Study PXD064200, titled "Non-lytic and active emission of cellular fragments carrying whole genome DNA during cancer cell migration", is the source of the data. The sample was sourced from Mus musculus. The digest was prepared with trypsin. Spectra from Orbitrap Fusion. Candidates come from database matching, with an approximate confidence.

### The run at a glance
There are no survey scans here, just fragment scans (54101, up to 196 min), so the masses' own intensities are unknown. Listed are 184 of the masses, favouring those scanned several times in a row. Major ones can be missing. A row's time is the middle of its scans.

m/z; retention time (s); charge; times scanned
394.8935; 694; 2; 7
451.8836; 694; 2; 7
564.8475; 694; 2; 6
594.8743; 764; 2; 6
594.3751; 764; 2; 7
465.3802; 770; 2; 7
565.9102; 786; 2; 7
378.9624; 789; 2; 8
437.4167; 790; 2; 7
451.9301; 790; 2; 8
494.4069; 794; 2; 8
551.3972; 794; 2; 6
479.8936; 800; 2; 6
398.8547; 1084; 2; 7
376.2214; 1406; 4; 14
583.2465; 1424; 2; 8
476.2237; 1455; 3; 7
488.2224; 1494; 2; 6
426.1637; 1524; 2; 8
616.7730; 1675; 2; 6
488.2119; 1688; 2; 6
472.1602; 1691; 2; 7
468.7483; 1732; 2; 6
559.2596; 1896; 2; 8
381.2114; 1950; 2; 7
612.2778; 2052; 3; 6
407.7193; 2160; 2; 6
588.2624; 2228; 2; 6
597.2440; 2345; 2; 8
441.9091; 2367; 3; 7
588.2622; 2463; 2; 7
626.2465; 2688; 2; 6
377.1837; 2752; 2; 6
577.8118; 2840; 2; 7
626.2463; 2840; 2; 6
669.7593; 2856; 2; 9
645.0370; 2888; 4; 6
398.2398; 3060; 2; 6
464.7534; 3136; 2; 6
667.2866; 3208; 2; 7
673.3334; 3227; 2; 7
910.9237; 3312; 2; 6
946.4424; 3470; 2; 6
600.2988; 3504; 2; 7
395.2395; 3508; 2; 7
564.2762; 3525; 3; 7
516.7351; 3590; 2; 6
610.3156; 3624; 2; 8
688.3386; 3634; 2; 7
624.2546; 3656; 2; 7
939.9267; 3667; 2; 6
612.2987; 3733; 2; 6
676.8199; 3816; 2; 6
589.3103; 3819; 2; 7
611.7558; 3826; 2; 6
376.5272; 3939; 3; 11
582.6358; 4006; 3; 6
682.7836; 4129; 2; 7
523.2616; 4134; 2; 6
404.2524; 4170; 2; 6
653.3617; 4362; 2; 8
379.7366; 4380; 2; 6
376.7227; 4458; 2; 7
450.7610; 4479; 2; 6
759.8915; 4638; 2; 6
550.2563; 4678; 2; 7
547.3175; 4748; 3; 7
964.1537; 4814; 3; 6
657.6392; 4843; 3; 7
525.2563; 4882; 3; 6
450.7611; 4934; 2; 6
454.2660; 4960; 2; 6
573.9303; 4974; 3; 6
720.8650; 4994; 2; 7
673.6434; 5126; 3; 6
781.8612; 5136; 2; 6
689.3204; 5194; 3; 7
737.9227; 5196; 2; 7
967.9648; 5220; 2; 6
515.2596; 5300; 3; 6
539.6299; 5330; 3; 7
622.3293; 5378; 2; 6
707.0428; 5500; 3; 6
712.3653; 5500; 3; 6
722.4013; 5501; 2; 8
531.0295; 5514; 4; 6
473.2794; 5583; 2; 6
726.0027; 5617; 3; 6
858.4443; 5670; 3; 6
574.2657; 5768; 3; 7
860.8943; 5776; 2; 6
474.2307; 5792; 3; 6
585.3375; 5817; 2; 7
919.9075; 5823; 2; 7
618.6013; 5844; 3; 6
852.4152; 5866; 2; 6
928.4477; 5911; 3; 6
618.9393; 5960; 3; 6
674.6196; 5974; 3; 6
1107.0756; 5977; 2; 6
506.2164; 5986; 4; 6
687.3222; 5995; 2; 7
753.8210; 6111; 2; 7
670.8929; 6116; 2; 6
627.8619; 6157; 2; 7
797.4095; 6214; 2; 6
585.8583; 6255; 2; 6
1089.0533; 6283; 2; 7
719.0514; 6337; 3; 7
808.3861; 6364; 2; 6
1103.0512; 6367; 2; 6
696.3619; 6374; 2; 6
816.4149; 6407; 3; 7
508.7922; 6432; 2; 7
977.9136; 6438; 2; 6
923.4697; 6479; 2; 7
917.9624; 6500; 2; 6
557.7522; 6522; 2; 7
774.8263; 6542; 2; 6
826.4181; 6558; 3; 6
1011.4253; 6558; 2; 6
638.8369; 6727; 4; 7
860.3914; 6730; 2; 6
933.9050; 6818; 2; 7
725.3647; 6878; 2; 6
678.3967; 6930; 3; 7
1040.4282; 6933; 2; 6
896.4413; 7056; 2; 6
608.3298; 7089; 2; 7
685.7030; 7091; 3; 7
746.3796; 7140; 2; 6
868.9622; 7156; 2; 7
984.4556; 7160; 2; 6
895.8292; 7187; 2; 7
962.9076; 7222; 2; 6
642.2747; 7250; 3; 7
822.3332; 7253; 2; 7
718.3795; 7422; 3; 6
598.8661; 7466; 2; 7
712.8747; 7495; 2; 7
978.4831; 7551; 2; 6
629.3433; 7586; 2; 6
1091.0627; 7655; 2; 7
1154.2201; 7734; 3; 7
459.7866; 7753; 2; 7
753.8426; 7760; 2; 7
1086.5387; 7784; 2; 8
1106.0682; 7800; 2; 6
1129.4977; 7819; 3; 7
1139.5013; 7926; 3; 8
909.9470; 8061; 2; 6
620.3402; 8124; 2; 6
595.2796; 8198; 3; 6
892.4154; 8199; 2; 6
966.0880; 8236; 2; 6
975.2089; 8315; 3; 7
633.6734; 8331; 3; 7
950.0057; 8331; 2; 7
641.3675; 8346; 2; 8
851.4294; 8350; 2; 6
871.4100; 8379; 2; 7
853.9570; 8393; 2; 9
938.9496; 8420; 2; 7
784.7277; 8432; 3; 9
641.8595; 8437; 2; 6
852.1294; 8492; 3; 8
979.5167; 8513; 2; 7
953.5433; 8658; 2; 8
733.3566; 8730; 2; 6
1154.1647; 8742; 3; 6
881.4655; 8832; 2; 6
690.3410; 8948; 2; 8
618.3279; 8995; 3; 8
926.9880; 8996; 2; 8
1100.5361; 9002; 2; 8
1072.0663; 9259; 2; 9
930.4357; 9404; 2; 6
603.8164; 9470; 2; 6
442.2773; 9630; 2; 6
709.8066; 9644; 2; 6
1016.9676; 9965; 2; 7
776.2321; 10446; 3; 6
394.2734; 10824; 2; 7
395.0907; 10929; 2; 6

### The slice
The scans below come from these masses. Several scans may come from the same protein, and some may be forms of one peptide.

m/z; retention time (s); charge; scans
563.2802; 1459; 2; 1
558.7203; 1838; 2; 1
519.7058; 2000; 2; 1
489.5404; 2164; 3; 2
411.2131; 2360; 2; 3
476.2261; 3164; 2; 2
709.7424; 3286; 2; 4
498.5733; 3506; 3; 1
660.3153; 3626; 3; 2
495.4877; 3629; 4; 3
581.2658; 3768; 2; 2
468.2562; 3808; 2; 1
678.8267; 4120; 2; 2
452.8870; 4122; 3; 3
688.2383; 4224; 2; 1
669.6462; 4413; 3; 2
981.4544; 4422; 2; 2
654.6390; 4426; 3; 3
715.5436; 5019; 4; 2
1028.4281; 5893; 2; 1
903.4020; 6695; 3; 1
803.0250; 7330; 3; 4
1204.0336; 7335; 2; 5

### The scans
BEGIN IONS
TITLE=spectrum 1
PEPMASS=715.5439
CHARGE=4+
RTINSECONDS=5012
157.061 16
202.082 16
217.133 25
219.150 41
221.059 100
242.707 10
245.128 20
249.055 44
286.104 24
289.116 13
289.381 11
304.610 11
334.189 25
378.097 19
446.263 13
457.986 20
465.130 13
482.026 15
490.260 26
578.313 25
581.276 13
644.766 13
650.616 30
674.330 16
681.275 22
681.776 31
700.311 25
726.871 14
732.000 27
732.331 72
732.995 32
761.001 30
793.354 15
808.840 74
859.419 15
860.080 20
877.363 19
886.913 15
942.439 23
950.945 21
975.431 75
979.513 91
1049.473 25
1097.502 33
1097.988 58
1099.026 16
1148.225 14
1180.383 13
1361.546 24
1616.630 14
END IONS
Candidate peptides:
  SC(cm)ESNSPFPVHPGTPEC(cm)C(cm)THEGLEK, probability 0.90
Labelled peaks: {"221.059": "a2", "249.055": "b2", "289.116": "int. SNS", "334.189": "int. PVH", "378.097": "b3", "446.263": "y4", "465.130": "b4", "578.313": "int. PFPVH", "650.616": "y17^3", "681.275": "y11^2", "681.776": "y11^2 13C", "732.000": "y19^3", "761.001": "y20^3", "808.840": "y14^2", "877.363": "y15^2", "975.431": "y17^2", "1097.502": "y19^2", "1361.546": "y11", "1616.630": "y14"}

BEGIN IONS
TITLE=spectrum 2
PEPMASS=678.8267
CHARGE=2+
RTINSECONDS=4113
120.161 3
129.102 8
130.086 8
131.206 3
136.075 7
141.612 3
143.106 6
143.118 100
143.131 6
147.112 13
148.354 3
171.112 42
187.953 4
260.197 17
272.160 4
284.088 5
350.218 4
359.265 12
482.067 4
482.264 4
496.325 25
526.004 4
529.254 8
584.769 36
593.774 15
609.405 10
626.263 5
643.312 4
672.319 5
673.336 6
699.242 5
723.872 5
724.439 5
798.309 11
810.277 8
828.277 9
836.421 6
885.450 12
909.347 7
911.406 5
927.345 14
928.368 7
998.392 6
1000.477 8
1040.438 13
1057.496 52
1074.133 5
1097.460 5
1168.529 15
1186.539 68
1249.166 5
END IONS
Candidate peptides:
  AVEGDC(cm)DIHVLK, probability 0.99
Labelled peaks: {"129.102": "y1-H2O", "130.086": "y1-NH3", "143.118": "a2", "147.112": "y1", "171.112": "b2", "260.197": "y2", "272.160": "a3", "350.218": "int. IHV", "359.265": "y3", "496.325": "y4", "529.254": "y9^2", "584.769": "y10-H2O^2", "593.774": "y10^2", "609.405": "y5", "643.312": "y11^2", "724.439": "y6", "885.450": "y7", "998.392": "b9", "1000.477": "y8", "1057.496": "y9", "1097.460": "b10", "1168.529": "y10-H2O", "1186.539": "y10"}

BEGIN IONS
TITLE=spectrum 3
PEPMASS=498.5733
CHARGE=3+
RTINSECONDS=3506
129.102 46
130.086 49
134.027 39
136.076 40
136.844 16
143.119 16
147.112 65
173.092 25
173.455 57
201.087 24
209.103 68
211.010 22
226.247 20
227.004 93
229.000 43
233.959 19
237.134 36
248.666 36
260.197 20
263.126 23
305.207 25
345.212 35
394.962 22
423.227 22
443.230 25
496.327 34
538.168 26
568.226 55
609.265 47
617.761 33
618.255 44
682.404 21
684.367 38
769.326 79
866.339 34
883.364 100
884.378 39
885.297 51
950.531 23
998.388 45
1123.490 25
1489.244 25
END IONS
Against scan 2, this peptide measures about 137.06 Da heavier. The peaks in common include scan 2's y1, y2 and y4.
Candidate peptides:
  HAVEGDC(cm)DIHVLK, probability 0.99
Labelled peaks: {"129.102": "y1-H2O", "130.086": "y1-NH3", "147.112": "y1", "209.103": "b2", "248.666": "y4^2", "260.197": "y2", "305.207": "y5^2", "443.230": "y7^2", "496.327": "y4", "568.226": "b10^2", "609.265": "b6", "617.761": "b11^2", "885.297": "b8", "998.388": "b9"}

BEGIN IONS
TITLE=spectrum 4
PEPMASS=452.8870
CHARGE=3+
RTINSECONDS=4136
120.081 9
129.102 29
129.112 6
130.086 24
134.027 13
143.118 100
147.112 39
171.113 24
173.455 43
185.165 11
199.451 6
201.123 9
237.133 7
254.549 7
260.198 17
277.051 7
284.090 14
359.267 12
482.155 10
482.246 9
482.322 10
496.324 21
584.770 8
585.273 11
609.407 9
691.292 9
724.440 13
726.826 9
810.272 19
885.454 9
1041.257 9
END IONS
The same neutral mass as scan 2, in a different charge state and at about the same time. The peaks in common include that scan's b2, y1, y2, y3, y4, y5, y6 and y7.
Candidate peptides:
  AVEGDC(cm)DIHVLK, probability 0.99
Labelled peaks: {"129.102": "y1-H2O", "130.086": "y1-NH3", "143.118": "a2", "147.112": "y1", "171.113": "b2", "237.133": "int. HV", "260.198": "y2", "277.051": "int. DC(cm)", "359.267": "y3", "496.324": "y4", "584.770": "y10-H2O^2", "585.273": "y10-H2O^2 13C", "609.407": "y5", "724.440": "y6", "885.454": "y7"}

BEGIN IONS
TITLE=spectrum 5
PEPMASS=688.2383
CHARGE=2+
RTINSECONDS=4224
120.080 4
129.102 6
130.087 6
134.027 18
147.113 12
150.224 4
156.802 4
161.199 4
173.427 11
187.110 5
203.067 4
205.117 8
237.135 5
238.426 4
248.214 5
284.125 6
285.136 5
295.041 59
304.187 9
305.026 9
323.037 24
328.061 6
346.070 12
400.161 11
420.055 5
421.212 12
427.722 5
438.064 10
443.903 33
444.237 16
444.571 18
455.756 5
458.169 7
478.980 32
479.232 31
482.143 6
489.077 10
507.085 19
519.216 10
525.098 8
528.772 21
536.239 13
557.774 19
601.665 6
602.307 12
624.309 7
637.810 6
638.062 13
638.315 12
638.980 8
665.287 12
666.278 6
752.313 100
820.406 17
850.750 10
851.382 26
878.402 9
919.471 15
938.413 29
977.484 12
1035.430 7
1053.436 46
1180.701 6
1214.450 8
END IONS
Candidate peptides:
  C(cm)C(cm)DSVSEDC(cm)IK, probability 0.99
Labelled peaks: {"129.102": "y1-H2O", "130.087": "y1-NH3", "134.027": "a1", "147.113": "y1", "187.110": "int. SV", "203.067": "int. DS", "295.041": "a2", "305.026": "b2-H2O", "323.037": "b2", "420.055": "b3-H2O", "421.212": "y3", "438.064": "b3", "507.085": "b4-H2O", "519.216": "y4-NH3", "525.098": "b4", "536.239": "y4", "665.287": "y5", "752.313": "y6", "851.382": "y7", "938.413": "y8", "1035.430": "y9-H2O", "1053.436": "y9", "1214.450": "y10"}

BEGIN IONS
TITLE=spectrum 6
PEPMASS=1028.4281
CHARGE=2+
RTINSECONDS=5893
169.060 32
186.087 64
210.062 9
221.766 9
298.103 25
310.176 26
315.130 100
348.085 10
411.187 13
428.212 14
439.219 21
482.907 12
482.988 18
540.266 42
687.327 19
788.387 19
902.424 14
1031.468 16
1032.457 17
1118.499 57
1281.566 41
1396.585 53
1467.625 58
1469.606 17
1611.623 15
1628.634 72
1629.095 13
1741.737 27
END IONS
Candidate peptides:
  GQELC(cm)ADYSENTFTEYK, probability 0.99
Labelled peaks: {"169.060": "b2-NH3", "186.087": "b2", "298.103": "b3-NH3", "310.176": "y2", "315.130": "b3", "348.085": "int. C(cm)AD", "411.187": "b4-NH3", "428.212": "b4", "439.219": "y3", "540.266": "y4", "687.327": "y5", "788.387": "y6", "902.424": "y7", "1031.468": "y8", "1118.499": "y9", "1281.566": "y10", "1396.585": "y11", "1467.625": "y12", "1611.623": "y13-NH3", "1628.634": "y13", "1741.737": "y14"}

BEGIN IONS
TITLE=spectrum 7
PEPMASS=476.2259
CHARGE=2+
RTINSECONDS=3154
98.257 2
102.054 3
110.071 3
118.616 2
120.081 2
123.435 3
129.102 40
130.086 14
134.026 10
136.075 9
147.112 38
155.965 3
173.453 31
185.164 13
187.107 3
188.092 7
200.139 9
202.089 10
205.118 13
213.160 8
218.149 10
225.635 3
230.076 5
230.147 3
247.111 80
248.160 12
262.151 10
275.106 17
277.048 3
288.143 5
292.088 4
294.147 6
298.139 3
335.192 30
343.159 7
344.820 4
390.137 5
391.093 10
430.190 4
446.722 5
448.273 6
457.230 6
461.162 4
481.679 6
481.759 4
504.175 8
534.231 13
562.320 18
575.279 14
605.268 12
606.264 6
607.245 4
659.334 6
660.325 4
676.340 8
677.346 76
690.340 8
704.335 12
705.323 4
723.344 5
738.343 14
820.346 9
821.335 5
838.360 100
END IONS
Candidate peptides:
  LC(cm)DNLSTK, probability 0.99
Labelled peaks: {"129.102": "y1-H2O", "130.086": "y1-NH3", "147.112": "y1", "230.076": "int. DN", "230.147": "y2-H2O", "247.111": "a2", "248.160": "y2", "275.106": "b2", "277.048": "int. C(cm)D", "335.192": "y3", "343.159": "int. DNL", "390.137": "b3", "391.093": "int. C(cm)DN", "430.190": "int. DNLS", "448.273": "y4", "504.175": "b4", "562.320": "y5", "659.334": "y6-H2O", "660.325": "y6-NH3", "677.346": "y6", "820.346": "y7-H2O", "821.335": "y7-NH3", "838.360": "y7"}

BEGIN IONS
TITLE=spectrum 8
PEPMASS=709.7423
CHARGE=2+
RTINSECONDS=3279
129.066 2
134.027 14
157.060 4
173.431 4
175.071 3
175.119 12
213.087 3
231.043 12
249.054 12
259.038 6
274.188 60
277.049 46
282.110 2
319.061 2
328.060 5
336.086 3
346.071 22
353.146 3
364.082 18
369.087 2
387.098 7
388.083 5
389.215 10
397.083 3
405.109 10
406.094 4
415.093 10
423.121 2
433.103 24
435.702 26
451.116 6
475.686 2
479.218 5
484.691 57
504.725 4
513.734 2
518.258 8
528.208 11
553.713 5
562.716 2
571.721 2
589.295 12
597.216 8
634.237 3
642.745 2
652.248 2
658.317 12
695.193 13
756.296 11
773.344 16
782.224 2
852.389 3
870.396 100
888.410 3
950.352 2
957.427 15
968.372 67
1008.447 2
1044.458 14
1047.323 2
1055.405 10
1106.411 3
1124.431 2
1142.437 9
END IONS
Candidate peptides:
  C(cm)DSSPDS(ph)AEDVR, probability 0.99
Labelled peaks: {"134.027": "a1", "157.060": "int. SS-H2O", "175.071": "int. SS", "175.119": "y1", "213.087": "int. PD", "249.054": "a2", "259.038": "b2-H2O", "274.188": "y2", "277.049": "b2", "336.086": "a3", "346.071": "b3-H2O", "364.082": "b3", "389.215": "y3", "423.121": "a4", "433.103": "b4-H2O", "435.702": "y8-H3PO4^2", "451.116": "b4", "475.686": "y8-H2O^2", "479.218": "y9-H3PO4^2", "484.691": "y8^2", "518.258": "y4", "528.208": "y9^2", "562.716": "y10-H2O^2", "571.721": "y10^2", "589.295": "y5", "658.317": "y6-H3PO4", "695.193": "int. PDS(ph)AED", "756.296": "y6", "773.344": "y7-H3PO4", "870.396": "y8-H3PO4", "957.427": "y9-H3PO4", "968.372": "y8", "1044.458": "y10-H3PO4", "1047.323": "b10-H3PO4", "1055.405": "y9", "1124.431": "y10-H2O", "1142.437": "y10"}

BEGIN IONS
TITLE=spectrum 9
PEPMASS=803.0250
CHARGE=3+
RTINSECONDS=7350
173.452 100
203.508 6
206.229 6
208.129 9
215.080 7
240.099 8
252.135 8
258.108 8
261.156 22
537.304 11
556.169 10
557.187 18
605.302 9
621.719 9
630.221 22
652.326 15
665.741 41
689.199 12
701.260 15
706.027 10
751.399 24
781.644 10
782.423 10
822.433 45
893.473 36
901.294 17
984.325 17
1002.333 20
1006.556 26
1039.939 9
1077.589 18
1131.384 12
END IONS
Candidate peptides:
  EPAC(cm)DDPDTEQAALAAVDYINK, probability 0.95
Labelled peaks: {"240.099": "int. EQ-H2O", "258.108": "int. EQ", "261.156": "y2", "537.304": "y4", "556.169": "b5-H2O", "652.326": "y5", "689.199": "b6", "751.399": "y6", "822.433": "y7", "893.473": "y8", "901.294": "b8", "984.325": "b9-H2O", "1002.333": "b9", "1006.556": "y9", "1077.589": "y10", "1131.384": "b10"}

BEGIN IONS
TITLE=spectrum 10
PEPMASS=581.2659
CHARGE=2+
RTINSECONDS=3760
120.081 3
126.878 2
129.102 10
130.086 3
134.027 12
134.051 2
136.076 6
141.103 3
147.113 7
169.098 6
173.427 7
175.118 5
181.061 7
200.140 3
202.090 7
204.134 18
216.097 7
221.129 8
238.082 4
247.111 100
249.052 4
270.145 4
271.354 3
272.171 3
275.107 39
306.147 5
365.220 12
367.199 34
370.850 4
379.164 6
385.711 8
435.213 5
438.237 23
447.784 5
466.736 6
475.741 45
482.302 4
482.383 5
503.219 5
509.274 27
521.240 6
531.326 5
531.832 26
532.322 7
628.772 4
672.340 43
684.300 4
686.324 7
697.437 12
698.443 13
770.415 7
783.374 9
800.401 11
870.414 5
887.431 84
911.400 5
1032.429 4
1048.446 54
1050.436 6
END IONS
Candidate peptides:
  IC(cm)SQYAAYGK, probability 0.99
Labelled peaks: {"129.102": "y1-H2O", "130.086": "y1-NH3", "136.076": "immonium Y", "147.113": "y1", "204.134": "y2", "216.097": "int. SQ", "247.111": "a2", "275.107": "b2", "306.147": "int. YAA", "367.199": "y3", "379.164": "int. SQY", "435.213": "y8-H2O^2", "438.237": "y4", "509.274": "y5", "672.340": "y6", "783.374": "y7-NH3", "800.401": "y7", "887.431": "y8", "1048.446": "y9"}

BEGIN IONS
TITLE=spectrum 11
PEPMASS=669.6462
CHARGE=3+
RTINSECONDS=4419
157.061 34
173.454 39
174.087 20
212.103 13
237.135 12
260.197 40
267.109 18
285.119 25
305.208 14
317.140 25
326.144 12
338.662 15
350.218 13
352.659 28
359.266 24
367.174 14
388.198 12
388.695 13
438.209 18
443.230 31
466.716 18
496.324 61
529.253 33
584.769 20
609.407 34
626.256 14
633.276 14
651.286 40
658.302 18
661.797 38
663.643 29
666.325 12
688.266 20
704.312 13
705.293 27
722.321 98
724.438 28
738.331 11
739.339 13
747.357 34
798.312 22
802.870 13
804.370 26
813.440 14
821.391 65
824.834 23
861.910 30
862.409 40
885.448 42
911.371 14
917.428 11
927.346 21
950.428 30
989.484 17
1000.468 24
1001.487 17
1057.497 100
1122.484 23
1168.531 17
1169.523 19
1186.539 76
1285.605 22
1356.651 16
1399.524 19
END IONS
Against scan 3, the neutral mass is about 513.22 Da heavier. The peaks in common include scan 3's y2, y4, y5^2 and y7^2. Moved by the same mass, divided by the ion's charge: scan 3's b2 to 722.321 (b6 here), b6 to 1122.484 (b10 here), b10^2 to 824.834 (b14^2 here).
Candidate peptides:
  (fo)-QQTQHAVEGDC(cm)DIHVLK, probability 0.90
Labelled peaks: {"157.061": "b1", "237.135": "int. HV", "260.197": "y2", "267.109": "b2-H2O", "285.119": "b2", "305.208": "y5^2", "317.140": "b5-H2O^2", "326.144": "b5^2", "350.218": "int. IHV", "352.659": "b6-H2O^2", "359.266": "y3", "367.174": "int. TQH", "438.209": "int. TQHA", "443.230": "y7^2", "466.716": "b8-H2O^2", "496.324": "y4", "529.253": "y9^2", "584.769": "y10-H2O^2", "609.407": "y5", "633.276": "b5-H2O", "651.286": "b5", "663.643": "prec-H2O^3", "704.312": "b6-H2O", "705.293": "b6-NH3", "722.321": "b6", "724.438": "y6", "747.357": "y13^2", "802.870": "y14-NH3^2", "804.370": "b7-NH3", "821.391": "b7", "824.834": "b14^2", "861.910": "y15^2", "862.409": "y15^2 13C", "885.448": "y7", "917.428": "y16-NH3^2", "950.428": "b8", "1000.468": "y8", "1057.497": "y9", "1122.484": "b10", "1168.531": "y10-H2O", "1169.523": "y10-NH3", "1186.539": "y10", "1285.605": "y11", "1356.651": "y12"}

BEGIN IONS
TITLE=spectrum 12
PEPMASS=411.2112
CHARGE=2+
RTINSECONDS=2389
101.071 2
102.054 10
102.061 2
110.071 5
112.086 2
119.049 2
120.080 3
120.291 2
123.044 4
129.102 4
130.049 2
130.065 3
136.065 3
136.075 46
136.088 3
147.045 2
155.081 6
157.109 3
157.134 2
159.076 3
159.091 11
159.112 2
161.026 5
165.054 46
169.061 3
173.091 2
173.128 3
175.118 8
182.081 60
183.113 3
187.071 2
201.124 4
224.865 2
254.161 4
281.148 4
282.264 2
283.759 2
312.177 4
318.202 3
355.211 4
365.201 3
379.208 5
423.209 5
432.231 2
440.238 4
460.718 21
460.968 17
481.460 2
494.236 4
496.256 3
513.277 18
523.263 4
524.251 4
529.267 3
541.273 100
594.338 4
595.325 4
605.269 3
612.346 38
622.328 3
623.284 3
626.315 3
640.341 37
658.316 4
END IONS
Candidate peptides:
  RPTGEVY, probability 0.80
Labelled peaks: {"102.054": "immonium E", "112.086": "immonium R-NH3", "136.075": "immonium Y", "159.076": "int. TG", "169.061": "int. GE-H2O", "182.081": "y1", "187.071": "int. GE", "254.161": "b2", "281.148": "y2", "355.211": "b3", "513.277": "a5", "523.263": "b5-H2O", "524.251": "b5-NH3", "541.273": "b5", "612.346": "a6", "622.328": "b6-H2O", "640.341": "b6"}

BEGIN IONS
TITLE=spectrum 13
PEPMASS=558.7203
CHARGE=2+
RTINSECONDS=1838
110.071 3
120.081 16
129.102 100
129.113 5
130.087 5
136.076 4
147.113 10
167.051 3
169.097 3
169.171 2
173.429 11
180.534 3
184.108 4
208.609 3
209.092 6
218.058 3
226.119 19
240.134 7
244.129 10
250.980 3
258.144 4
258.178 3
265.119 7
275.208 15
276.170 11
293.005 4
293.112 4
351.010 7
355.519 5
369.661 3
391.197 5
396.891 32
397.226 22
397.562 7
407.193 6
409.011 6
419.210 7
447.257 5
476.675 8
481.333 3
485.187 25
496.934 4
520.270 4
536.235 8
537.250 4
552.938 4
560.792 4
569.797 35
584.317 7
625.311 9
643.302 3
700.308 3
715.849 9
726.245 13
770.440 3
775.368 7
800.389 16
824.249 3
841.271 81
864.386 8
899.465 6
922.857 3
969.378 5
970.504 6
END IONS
Candidate peptides:
  FKDC(cm)C(cm)QEK, probability 0.90
Labelled peaks: {"120.081": "immonium F", "129.102": "y1-H2O", "130.087": "y1-NH3", "147.113": "y1", "258.144": "y2-H2O", "276.170": "b2", "391.197": "b3", "476.675": "y7-NH3^2", "485.187": "y7^2", "726.245": "y5", "824.249": "b6-NH3", "841.271": "b6", "969.378": "y7"}

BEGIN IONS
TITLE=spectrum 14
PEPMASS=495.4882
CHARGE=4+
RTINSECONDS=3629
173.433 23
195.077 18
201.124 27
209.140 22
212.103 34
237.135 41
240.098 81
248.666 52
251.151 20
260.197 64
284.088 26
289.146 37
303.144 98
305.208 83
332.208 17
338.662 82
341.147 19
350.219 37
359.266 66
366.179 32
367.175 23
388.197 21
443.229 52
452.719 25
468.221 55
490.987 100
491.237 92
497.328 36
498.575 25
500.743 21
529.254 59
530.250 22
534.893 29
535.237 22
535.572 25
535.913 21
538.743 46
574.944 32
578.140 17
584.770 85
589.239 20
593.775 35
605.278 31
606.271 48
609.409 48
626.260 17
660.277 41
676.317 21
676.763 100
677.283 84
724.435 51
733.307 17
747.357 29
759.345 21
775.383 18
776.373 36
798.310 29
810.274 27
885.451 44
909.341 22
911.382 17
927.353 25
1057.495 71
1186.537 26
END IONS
Relative to scan 11, the neutral mass is about 27.99 Da lighter. Recurring here: scan 11's y5^2, y6, y7, y7^2, y9, y9^2, y10 and y13^2.
Candidate peptides:
  QQTQHAVEGDC(cm)DIHVLK, probability 0.99
Labelled peaks: {"209.140": "int. HV-CO", "237.135": "int. HV", "240.098": "b2-NH3", "248.666": "y4^2", "251.151": "int. IH", "260.197": "y2", "303.144": "b5-H2O^2", "305.208": "y5^2", "338.662": "b6-H2O^2", "341.147": "b3-NH3", "350.219": "int. IHV", "359.266": "y3", "366.179": "int. DIH", "367.175": "int. TQH", "388.197": "b7-H2O^2", "443.229": "y7^2", "452.719": "b8-H2O^2", "468.221": "b4-H2O", "490.987": "prec-H2O^4", "491.237": "prec-NH3^4", "498.575": "y13^3", "500.743": "y8^2", "529.254": "y9^2", "538.743": "b10-H2O^2", "574.944": "y15^3", "584.770": "y10-H2O^2", "593.775": "y10^2", "605.278": "b5-H2O", "609.409": "y5", "676.317": "b6-H2O", "676.763": "b12-H2O^2", "724.435": "y6", "733.307": "b13-H2O^2", "747.357": "y13^2", "775.383": "b7-H2O", "776.373": "b7-NH3", "885.451": "y7", "1057.495": "y9", "1186.537": "y10"}

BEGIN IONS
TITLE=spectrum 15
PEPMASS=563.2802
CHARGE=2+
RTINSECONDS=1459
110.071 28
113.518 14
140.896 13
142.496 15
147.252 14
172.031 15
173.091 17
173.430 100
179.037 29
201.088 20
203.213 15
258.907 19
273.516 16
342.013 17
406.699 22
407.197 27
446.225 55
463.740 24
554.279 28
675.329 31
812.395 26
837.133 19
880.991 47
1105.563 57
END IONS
Candidate peptides:
  AEIHTQPSDK, probability 0.90
Labelled peaks: {"110.071": "immonium H", "173.091": "a2", "201.088": "b2", "406.699": "y7^2", "446.225": "y4", "554.279": "prec-H2O^2", "675.329": "y6", "812.395": "y7"}

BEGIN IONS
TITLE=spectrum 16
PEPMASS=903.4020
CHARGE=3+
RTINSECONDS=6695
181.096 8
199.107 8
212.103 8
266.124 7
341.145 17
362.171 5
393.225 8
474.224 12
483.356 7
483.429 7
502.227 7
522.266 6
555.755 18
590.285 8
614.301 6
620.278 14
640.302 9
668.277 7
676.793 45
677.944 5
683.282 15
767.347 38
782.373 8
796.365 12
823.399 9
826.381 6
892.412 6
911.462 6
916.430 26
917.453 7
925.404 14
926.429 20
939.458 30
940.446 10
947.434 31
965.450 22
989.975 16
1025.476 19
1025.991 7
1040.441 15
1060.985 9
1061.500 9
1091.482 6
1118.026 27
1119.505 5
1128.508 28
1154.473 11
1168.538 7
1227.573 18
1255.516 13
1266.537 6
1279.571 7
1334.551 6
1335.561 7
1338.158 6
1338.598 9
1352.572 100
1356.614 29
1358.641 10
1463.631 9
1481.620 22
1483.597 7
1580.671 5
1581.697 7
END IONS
Candidate peptides:
  HQPQEFPTYVEPTNDEIC(cm)EAFR, probability 0.99
Labelled peaks: {"181.096": "int. PT-H2O", "199.107": "int. PT", "266.124": "b2", "362.171": "int. PTY", "393.225": "y3", "474.224": "b8-H2O^2", "502.227": "int. PQEF", "522.266": "y4", "555.755": "b9-H2O^2", "590.285": "int. PTYVE", "614.301": "b10^2", "620.278": "b5", "668.277": "y11-NH3^2", "676.793": "y11^2", "683.282": "y5", "767.347": "b6", "796.365": "y6", "826.381": "b14-NH3^2", "892.412": "b15^2", "925.404": "y7", "947.434": "b8-H2O", "965.450": "b8", "1040.441": "y8", "1128.508": "b9", "1154.473": "y9", "1227.573": "b10", "1255.516": "y10", "1334.551": "y11-H2O", "1335.561": "y11-NH3", "1338.598": "b11-H2O", "1352.572": "y11", "1356.614": "b11", "1463.631": "y12-H2O", "1481.620": "y12", "1580.671": "y13"}

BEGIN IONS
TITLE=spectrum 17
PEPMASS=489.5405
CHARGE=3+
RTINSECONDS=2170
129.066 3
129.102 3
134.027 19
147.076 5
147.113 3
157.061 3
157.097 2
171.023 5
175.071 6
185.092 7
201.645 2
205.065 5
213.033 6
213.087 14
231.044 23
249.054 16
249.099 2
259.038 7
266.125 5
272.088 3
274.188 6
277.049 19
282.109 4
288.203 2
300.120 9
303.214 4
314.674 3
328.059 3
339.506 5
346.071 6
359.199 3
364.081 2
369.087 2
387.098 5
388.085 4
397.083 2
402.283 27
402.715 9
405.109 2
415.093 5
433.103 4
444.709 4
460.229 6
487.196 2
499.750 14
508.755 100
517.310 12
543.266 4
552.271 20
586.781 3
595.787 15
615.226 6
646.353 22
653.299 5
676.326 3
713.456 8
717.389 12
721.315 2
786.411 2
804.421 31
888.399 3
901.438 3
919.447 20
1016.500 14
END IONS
Relative to scan 8, this peptide measures about 48.13 Da heavier. The peaks in common include that scan's b2 and b3. Shifted by that mass, divided by the ion's charge: that scan's y6 to 804.421 (y7 here), y8 to 1016.500 (y9 here), y8^2 to 508.755 (y9^2 here), y9^2 to 552.271 (y10^2 here), y10^2 to 595.787 (y11^2 here).
Candidate peptides:
  C(cm)DSSPDSAEDVRK, probability 0.99
Labelled peaks: {"129.102": "y1-H2O", "134.027": "a1", "147.076": "int. SS-CO", "147.113": "y1", "157.061": "int. SS-H2O", "157.097": "int. SP-CO", "175.071": "int. SS", "185.092": "int. SP", "201.645": "y3^2", "213.087": "int. PD", "249.054": "a2", "259.038": "b2-H2O", "277.049": "b2", "282.109": "int. SPD-H2O", "300.120": "int. SPD", "303.214": "y2", "314.674": "y5-H2O^2", "346.071": "b3-H2O", "359.199": "y6^2", "364.081": "b3", "402.283": "y3", "402.715": "y7^2", "433.103": "b4-H2O", "460.229": "y8^2", "499.750": "y9-H2O^2", "508.755": "y9^2", "517.310": "y4", "543.266": "y10-H2O^2", "552.271": "y10^2", "586.781": "y11-H2O^2", "595.787": "y11^2", "615.226": "int. PDSAED", "646.353": "y5", "653.299": "y12^2", "717.389": "y6", "786.411": "y7-H2O", "804.421": "y7", "901.438": "y8-H2O", "919.447": "y8", "1016.500": "y9"}

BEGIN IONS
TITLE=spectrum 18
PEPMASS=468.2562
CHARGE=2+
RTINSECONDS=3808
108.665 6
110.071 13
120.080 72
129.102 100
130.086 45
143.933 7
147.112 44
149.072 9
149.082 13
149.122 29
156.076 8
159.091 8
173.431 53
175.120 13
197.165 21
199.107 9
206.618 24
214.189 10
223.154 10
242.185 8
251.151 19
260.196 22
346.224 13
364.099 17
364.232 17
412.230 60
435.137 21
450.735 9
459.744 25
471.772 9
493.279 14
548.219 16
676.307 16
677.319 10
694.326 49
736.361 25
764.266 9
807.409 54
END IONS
Candidate peptides:
  KLC(cm)MAALK, probability 0.95
Labelled peaks: {"129.102": "y1-H2O", "130.086": "y1-NH3", "147.112": "y1", "214.189": "a2", "242.185": "b2", "260.196": "y2", "364.099": "int. C(cm)MA", "435.137": "int. C(cm)MAA", "459.744": "prec-NH3^2", "694.326": "y6", "807.409": "y7"}

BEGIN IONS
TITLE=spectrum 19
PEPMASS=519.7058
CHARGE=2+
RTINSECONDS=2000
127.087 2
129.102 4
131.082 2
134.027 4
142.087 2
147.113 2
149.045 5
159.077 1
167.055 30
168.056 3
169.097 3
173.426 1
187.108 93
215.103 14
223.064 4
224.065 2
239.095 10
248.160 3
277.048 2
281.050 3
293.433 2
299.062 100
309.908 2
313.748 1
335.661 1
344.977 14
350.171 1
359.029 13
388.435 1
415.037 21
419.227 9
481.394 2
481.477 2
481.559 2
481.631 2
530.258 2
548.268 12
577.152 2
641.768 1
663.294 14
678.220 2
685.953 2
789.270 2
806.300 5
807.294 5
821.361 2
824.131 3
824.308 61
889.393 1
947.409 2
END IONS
Candidate peptides:
  DVC(cm)DEGNTK, probability 0.99
Labelled peaks: {"129.102": "y1-H2O", "147.113": "y1", "187.108": "a2", "215.103": "b2", "248.160": "y2", "277.048": "int. C(cm)D", "419.227": "y4", "530.258": "y5-H2O", "548.268": "y5", "663.294": "y6", "806.300": "y7-H2O", "824.308": "y7"}

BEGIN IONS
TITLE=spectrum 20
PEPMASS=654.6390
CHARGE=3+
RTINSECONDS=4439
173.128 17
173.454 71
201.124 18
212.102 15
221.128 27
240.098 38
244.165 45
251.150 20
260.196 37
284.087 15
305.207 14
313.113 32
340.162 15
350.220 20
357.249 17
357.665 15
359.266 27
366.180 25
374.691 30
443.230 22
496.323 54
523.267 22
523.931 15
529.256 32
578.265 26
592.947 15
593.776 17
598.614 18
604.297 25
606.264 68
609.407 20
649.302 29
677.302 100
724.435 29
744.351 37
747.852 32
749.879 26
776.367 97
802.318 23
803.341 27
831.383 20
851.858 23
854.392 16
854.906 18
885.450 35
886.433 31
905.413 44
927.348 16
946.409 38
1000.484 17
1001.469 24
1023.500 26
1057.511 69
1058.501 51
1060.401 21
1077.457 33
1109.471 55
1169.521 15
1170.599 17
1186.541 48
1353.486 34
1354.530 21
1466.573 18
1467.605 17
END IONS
Compared with scan 14, the neutral mass is about 17.03 Da lighter. Shared peaks include that scan's y5^2, y6, y7, y7^2, y9, y9^2, y10 and y10^2.
Candidate peptides:
  (pyro)-QQTQHAVEGDC(cm)DIHVLK, probability 0.99
Labelled peaks: {"212.102": "a2", "240.098": "b2", "251.150": "int. IH", "260.196": "y2", "305.207": "y5^2", "350.220": "int. IHV", "359.266": "y3", "366.180": "int. DIH", "443.230": "y7^2", "496.323": "y4", "529.256": "y9^2", "578.265": "a5", "593.776": "y10^2", "606.264": "b5", "609.407": "y5", "649.302": "a6", "677.302": "b6", "724.435": "y6", "776.367": "b7", "802.318": "b14^2", "851.858": "b15^2", "885.450": "y7", "905.413": "b8", "1000.484": "y8", "1057.511": "y9", "1077.457": "b10", "1169.521": "y10-NH3", "1186.541": "y10", "1353.486": "b12", "1466.573": "b13"}

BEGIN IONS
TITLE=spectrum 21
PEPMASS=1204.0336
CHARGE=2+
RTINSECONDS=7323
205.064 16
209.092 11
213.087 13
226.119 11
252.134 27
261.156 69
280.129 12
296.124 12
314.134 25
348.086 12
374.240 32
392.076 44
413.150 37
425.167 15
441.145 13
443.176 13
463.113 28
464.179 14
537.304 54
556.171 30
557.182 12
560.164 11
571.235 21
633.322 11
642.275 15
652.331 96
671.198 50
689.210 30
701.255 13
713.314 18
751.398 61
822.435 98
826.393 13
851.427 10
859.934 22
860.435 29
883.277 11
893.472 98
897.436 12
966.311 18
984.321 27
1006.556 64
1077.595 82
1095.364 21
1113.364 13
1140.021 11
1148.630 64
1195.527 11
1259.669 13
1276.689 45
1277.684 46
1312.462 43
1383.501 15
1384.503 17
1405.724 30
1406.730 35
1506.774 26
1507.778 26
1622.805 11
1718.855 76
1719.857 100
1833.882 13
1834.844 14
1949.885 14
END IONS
Same neutral mass as scan 9, at another charge and at about the same time. Shared peaks include that scan's y2, y4, y5, y6, y7, y8, y9 and y10.
Candidate peptides:
  EPAC(cm)DDPDTEQAALAAVDYINK, probability 0.99
Labelled peaks: {"209.092": "b2-H2O", "213.087": "int. DP", "261.156": "y2", "280.129": "b3-H2O", "296.124": "int. PDT-H2O", "314.134": "int. PDT", "348.086": "int. AC(cm)D", "374.240": "y3", "392.076": "int. C(cm)DD", "441.145": "b4-H2O", "443.176": "int. PDTE", "463.113": "int. AC(cm)DD", "537.304": "y4", "556.171": "b5-H2O", "560.164": "int. PAC(cm)DD", "571.235": "int. PDTEQ", "642.275": "int. PDTEQA", "652.331": "y5", "671.198": "b6-H2O", "689.210": "b6", "751.398": "y6", "822.435": "y7", "851.427": "y16-NH3^2", "859.934": "y16^2", "860.435": "y16^2 13C", "883.277": "b8-H2O", "893.472": "y8", "984.321": "b9-H2O", "1006.556": "y9", "1077.595": "y10", "1113.364": "b10-H2O", "1148.630": "y11", "1195.527": "prec-NH3^2", "1259.669": "y12-NH3", "1276.689": "y12", "1277.684": "y12 13C", "1312.462": "b12-H2O", "1383.501": "b13-H2O", "1384.503": "b13-H2O 13C", "1405.724": "y13", "1406.730": "y13 13C", "1506.774": "y14", "1507.778": "y14 13C", "1718.855": "y16", "1719.857": "y16 13C", "1833.882": "y17"}

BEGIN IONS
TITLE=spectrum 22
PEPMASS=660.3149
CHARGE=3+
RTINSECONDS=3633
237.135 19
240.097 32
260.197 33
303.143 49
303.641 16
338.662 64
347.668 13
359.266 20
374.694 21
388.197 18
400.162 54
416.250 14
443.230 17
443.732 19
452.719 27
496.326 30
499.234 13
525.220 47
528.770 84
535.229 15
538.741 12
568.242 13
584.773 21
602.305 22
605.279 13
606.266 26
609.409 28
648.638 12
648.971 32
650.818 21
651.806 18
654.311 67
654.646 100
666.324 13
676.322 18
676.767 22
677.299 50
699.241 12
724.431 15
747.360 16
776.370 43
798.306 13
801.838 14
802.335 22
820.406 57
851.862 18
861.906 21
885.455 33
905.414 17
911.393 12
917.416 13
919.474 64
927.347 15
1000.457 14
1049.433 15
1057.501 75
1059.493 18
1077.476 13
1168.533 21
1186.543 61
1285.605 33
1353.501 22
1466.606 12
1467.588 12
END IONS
Same neutral mass as scan 14, at another charge and at about the same time. The peaks in common include scan 14's y3, y5, y6, y7, y7^2, y9, y10 and y13^2.
Candidate peptides:
  QQTQHAVEGDC(cm)DIHVLK, probability 0.99
Labelled peaks: {"237.135": "int. HV", "240.097": "b2-NH3", "260.197": "y2", "303.143": "b5-H2O^2", "303.641": "b5-NH3^2", "338.662": "b6-H2O^2", "347.668": "b6^2", "359.266": "y3", "388.197": "b7-H2O^2", "443.230": "y7^2", "443.732": "y7^2 13C", "452.719": "b8-H2O^2", "496.326": "y4", "538.741": "b10-H2O^2", "584.773": "y10-H2O^2", "605.279": "b5-H2O", "606.266": "b5-NH3", "609.409": "y5", "654.311": "prec-H2O^3", "654.646": "prec-NH3^3", "676.322": "b6-H2O", "676.767": "b12-H2O^2", "677.299": "b6-NH3", "724.431": "y6", "747.360": "y13^2", "776.370": "b7-NH3", "801.838": "b14-H2O^2", "802.335": "b14-NH3^2", "851.862": "b15-NH3^2", "861.906": "y15^2", "885.455": "y7", "905.414": "b8-NH3", "917.416": "y16-NH3^2", "1057.501": "y9", "1168.533": "y10-H2O", "1186.543": "y10", "1285.605": "y11", "1353.501": "b12-NH3", "1466.606": "b13-NH3"}
Probably mixed in: DFHVDEQTTVK/2 at m/z 659.82, with b3 400.162, b4 499.234, y7 820.406, y8 919.474

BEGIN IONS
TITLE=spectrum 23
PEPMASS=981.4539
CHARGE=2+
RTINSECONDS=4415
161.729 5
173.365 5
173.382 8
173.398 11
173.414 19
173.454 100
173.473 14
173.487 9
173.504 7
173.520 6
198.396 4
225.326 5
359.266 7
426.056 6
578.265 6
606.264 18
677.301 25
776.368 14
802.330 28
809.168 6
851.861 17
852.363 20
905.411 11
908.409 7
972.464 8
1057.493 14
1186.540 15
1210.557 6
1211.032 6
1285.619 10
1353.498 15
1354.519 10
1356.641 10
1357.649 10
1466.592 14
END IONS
Same neutral mass as scan 20, in a different charge state and at about the same time. Shared peaks include that scan's b8, b12, b13, b14^2, b15^2, y3, y9 and y10.
Candidate peptides:
  (pyro)-QQTQHAVEGDC(cm)DIHVLK, probability 0.99
Labelled peaks: {"359.266": "y3", "578.265": "a5", "606.264": "b5", "677.301": "b6", "776.368": "b7", "802.330": "b14^2", "851.861": "b15^2", "852.363": "b15^2 13C", "905.411": "b8", "908.409": "b16^2", "972.464": "prec-H2O^2", "1057.493": "y9", "1186.540": "y10", "1285.619": "y11", "1353.498": "b12", "1356.641": "y12", "1357.649": "y12 13C", "1466.592": "b13"}

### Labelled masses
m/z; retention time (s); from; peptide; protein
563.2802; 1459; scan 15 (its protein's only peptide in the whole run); AEIHTQPSDK; Uncharacterized protein (Q8BR82) (rests on one peptide)
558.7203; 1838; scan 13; FKDC(cm)C(cm)QEK; GC of Bos taurus, a contaminant
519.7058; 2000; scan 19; DVC(cm)DEGNTK; GC of Bos taurus, a contaminant
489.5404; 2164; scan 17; C(cm)DSSPDSAEDVRK; AHSG of Bos taurus, a contaminant
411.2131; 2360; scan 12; RPTGEVY (uncertain); AHSG of Bos taurus, a contaminant, if the peptide is right
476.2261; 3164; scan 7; LC(cm)DNLSTK; GC of Bos taurus, a contaminant
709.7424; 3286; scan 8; C(cm)DSSPDS(ph)AEDVR; AHSG of Bos taurus, a contaminant
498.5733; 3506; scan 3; HAVEGDC(cm)DIHVLK; AHSG of Bos taurus, a contaminant
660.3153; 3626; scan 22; QQTQHAVEGDC(cm)DIHVLK; AHSG of Bos taurus, a contaminant
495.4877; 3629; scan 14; QQTQHAVEGDC(cm)DIHVLK; AHSG of Bos taurus, a contaminant
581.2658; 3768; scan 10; IC(cm)SQYAAYGK; GC of Bos taurus, a contaminant
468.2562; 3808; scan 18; KLC(cm)MAALK; GC of Bos taurus, a contaminant
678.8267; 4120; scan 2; AVEGDC(cm)DIHVLK; AHSG of Bos taurus, a contaminant
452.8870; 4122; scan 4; AVEGDC(cm)DIHVLK; AHSG of Bos taurus, a contaminant
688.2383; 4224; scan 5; C(cm)C(cm)DSVSEDC(cm)IK; GC of Bos taurus, a contaminant
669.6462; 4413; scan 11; (fo)-QQTQHAVEGDC(cm)DIHVLK; AHSG of Bos taurus, a contaminant
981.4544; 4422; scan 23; (pyro)-QQTQHAVEGDC(cm)DIHVLK; AHSG of Bos taurus, a contaminant
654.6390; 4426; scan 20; (pyro)-QQTQHAVEGDC(cm)DIHVLK; AHSG of Bos taurus, a contaminant
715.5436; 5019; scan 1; SC(cm)ESNSPFPVHPGTPEC(cm)C(cm)THEGLEK; GC of Bos taurus, a contaminant
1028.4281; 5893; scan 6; GQELC(cm)ADYSENTFTEYK; GC of Bos taurus, a contaminant
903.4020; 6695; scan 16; HQPQEFPTYVEPTNDEIC(cm)EAFR; GC of Bos taurus, a contaminant
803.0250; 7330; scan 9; EPAC(cm)DDPDTEQAALAAVDYINK; AHSG of Bos taurus, a contaminant
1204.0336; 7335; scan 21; EPAC(cm)DDPDTEQAALAAVDYINK; AHSG of Bos taurus, a contaminant

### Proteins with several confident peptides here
- Scans 1, 5, 6, 7, 10, 13, 16, 18 and 19: 9 peptides of Vitamin D-binding protein (GC, Q3MHN5, Bos taurus), a common contaminant. These scans cover residues 95-149, 219-228, 265-275, 284-291, 295-302, 332-340 and 402-418 of its 474 residues.
- Scans 2, 3, 4, 8, 9, 11, 14, 17, 20, 21, 22 and 23: 6 peptides of Alpha-2-HS-glycoprotein (AHSG, P12763, Bos taurus), a common contaminant. These scans cover residues 29-50, 104-120 and 132-144 of its 359 residues. Scan 12 may belong here too.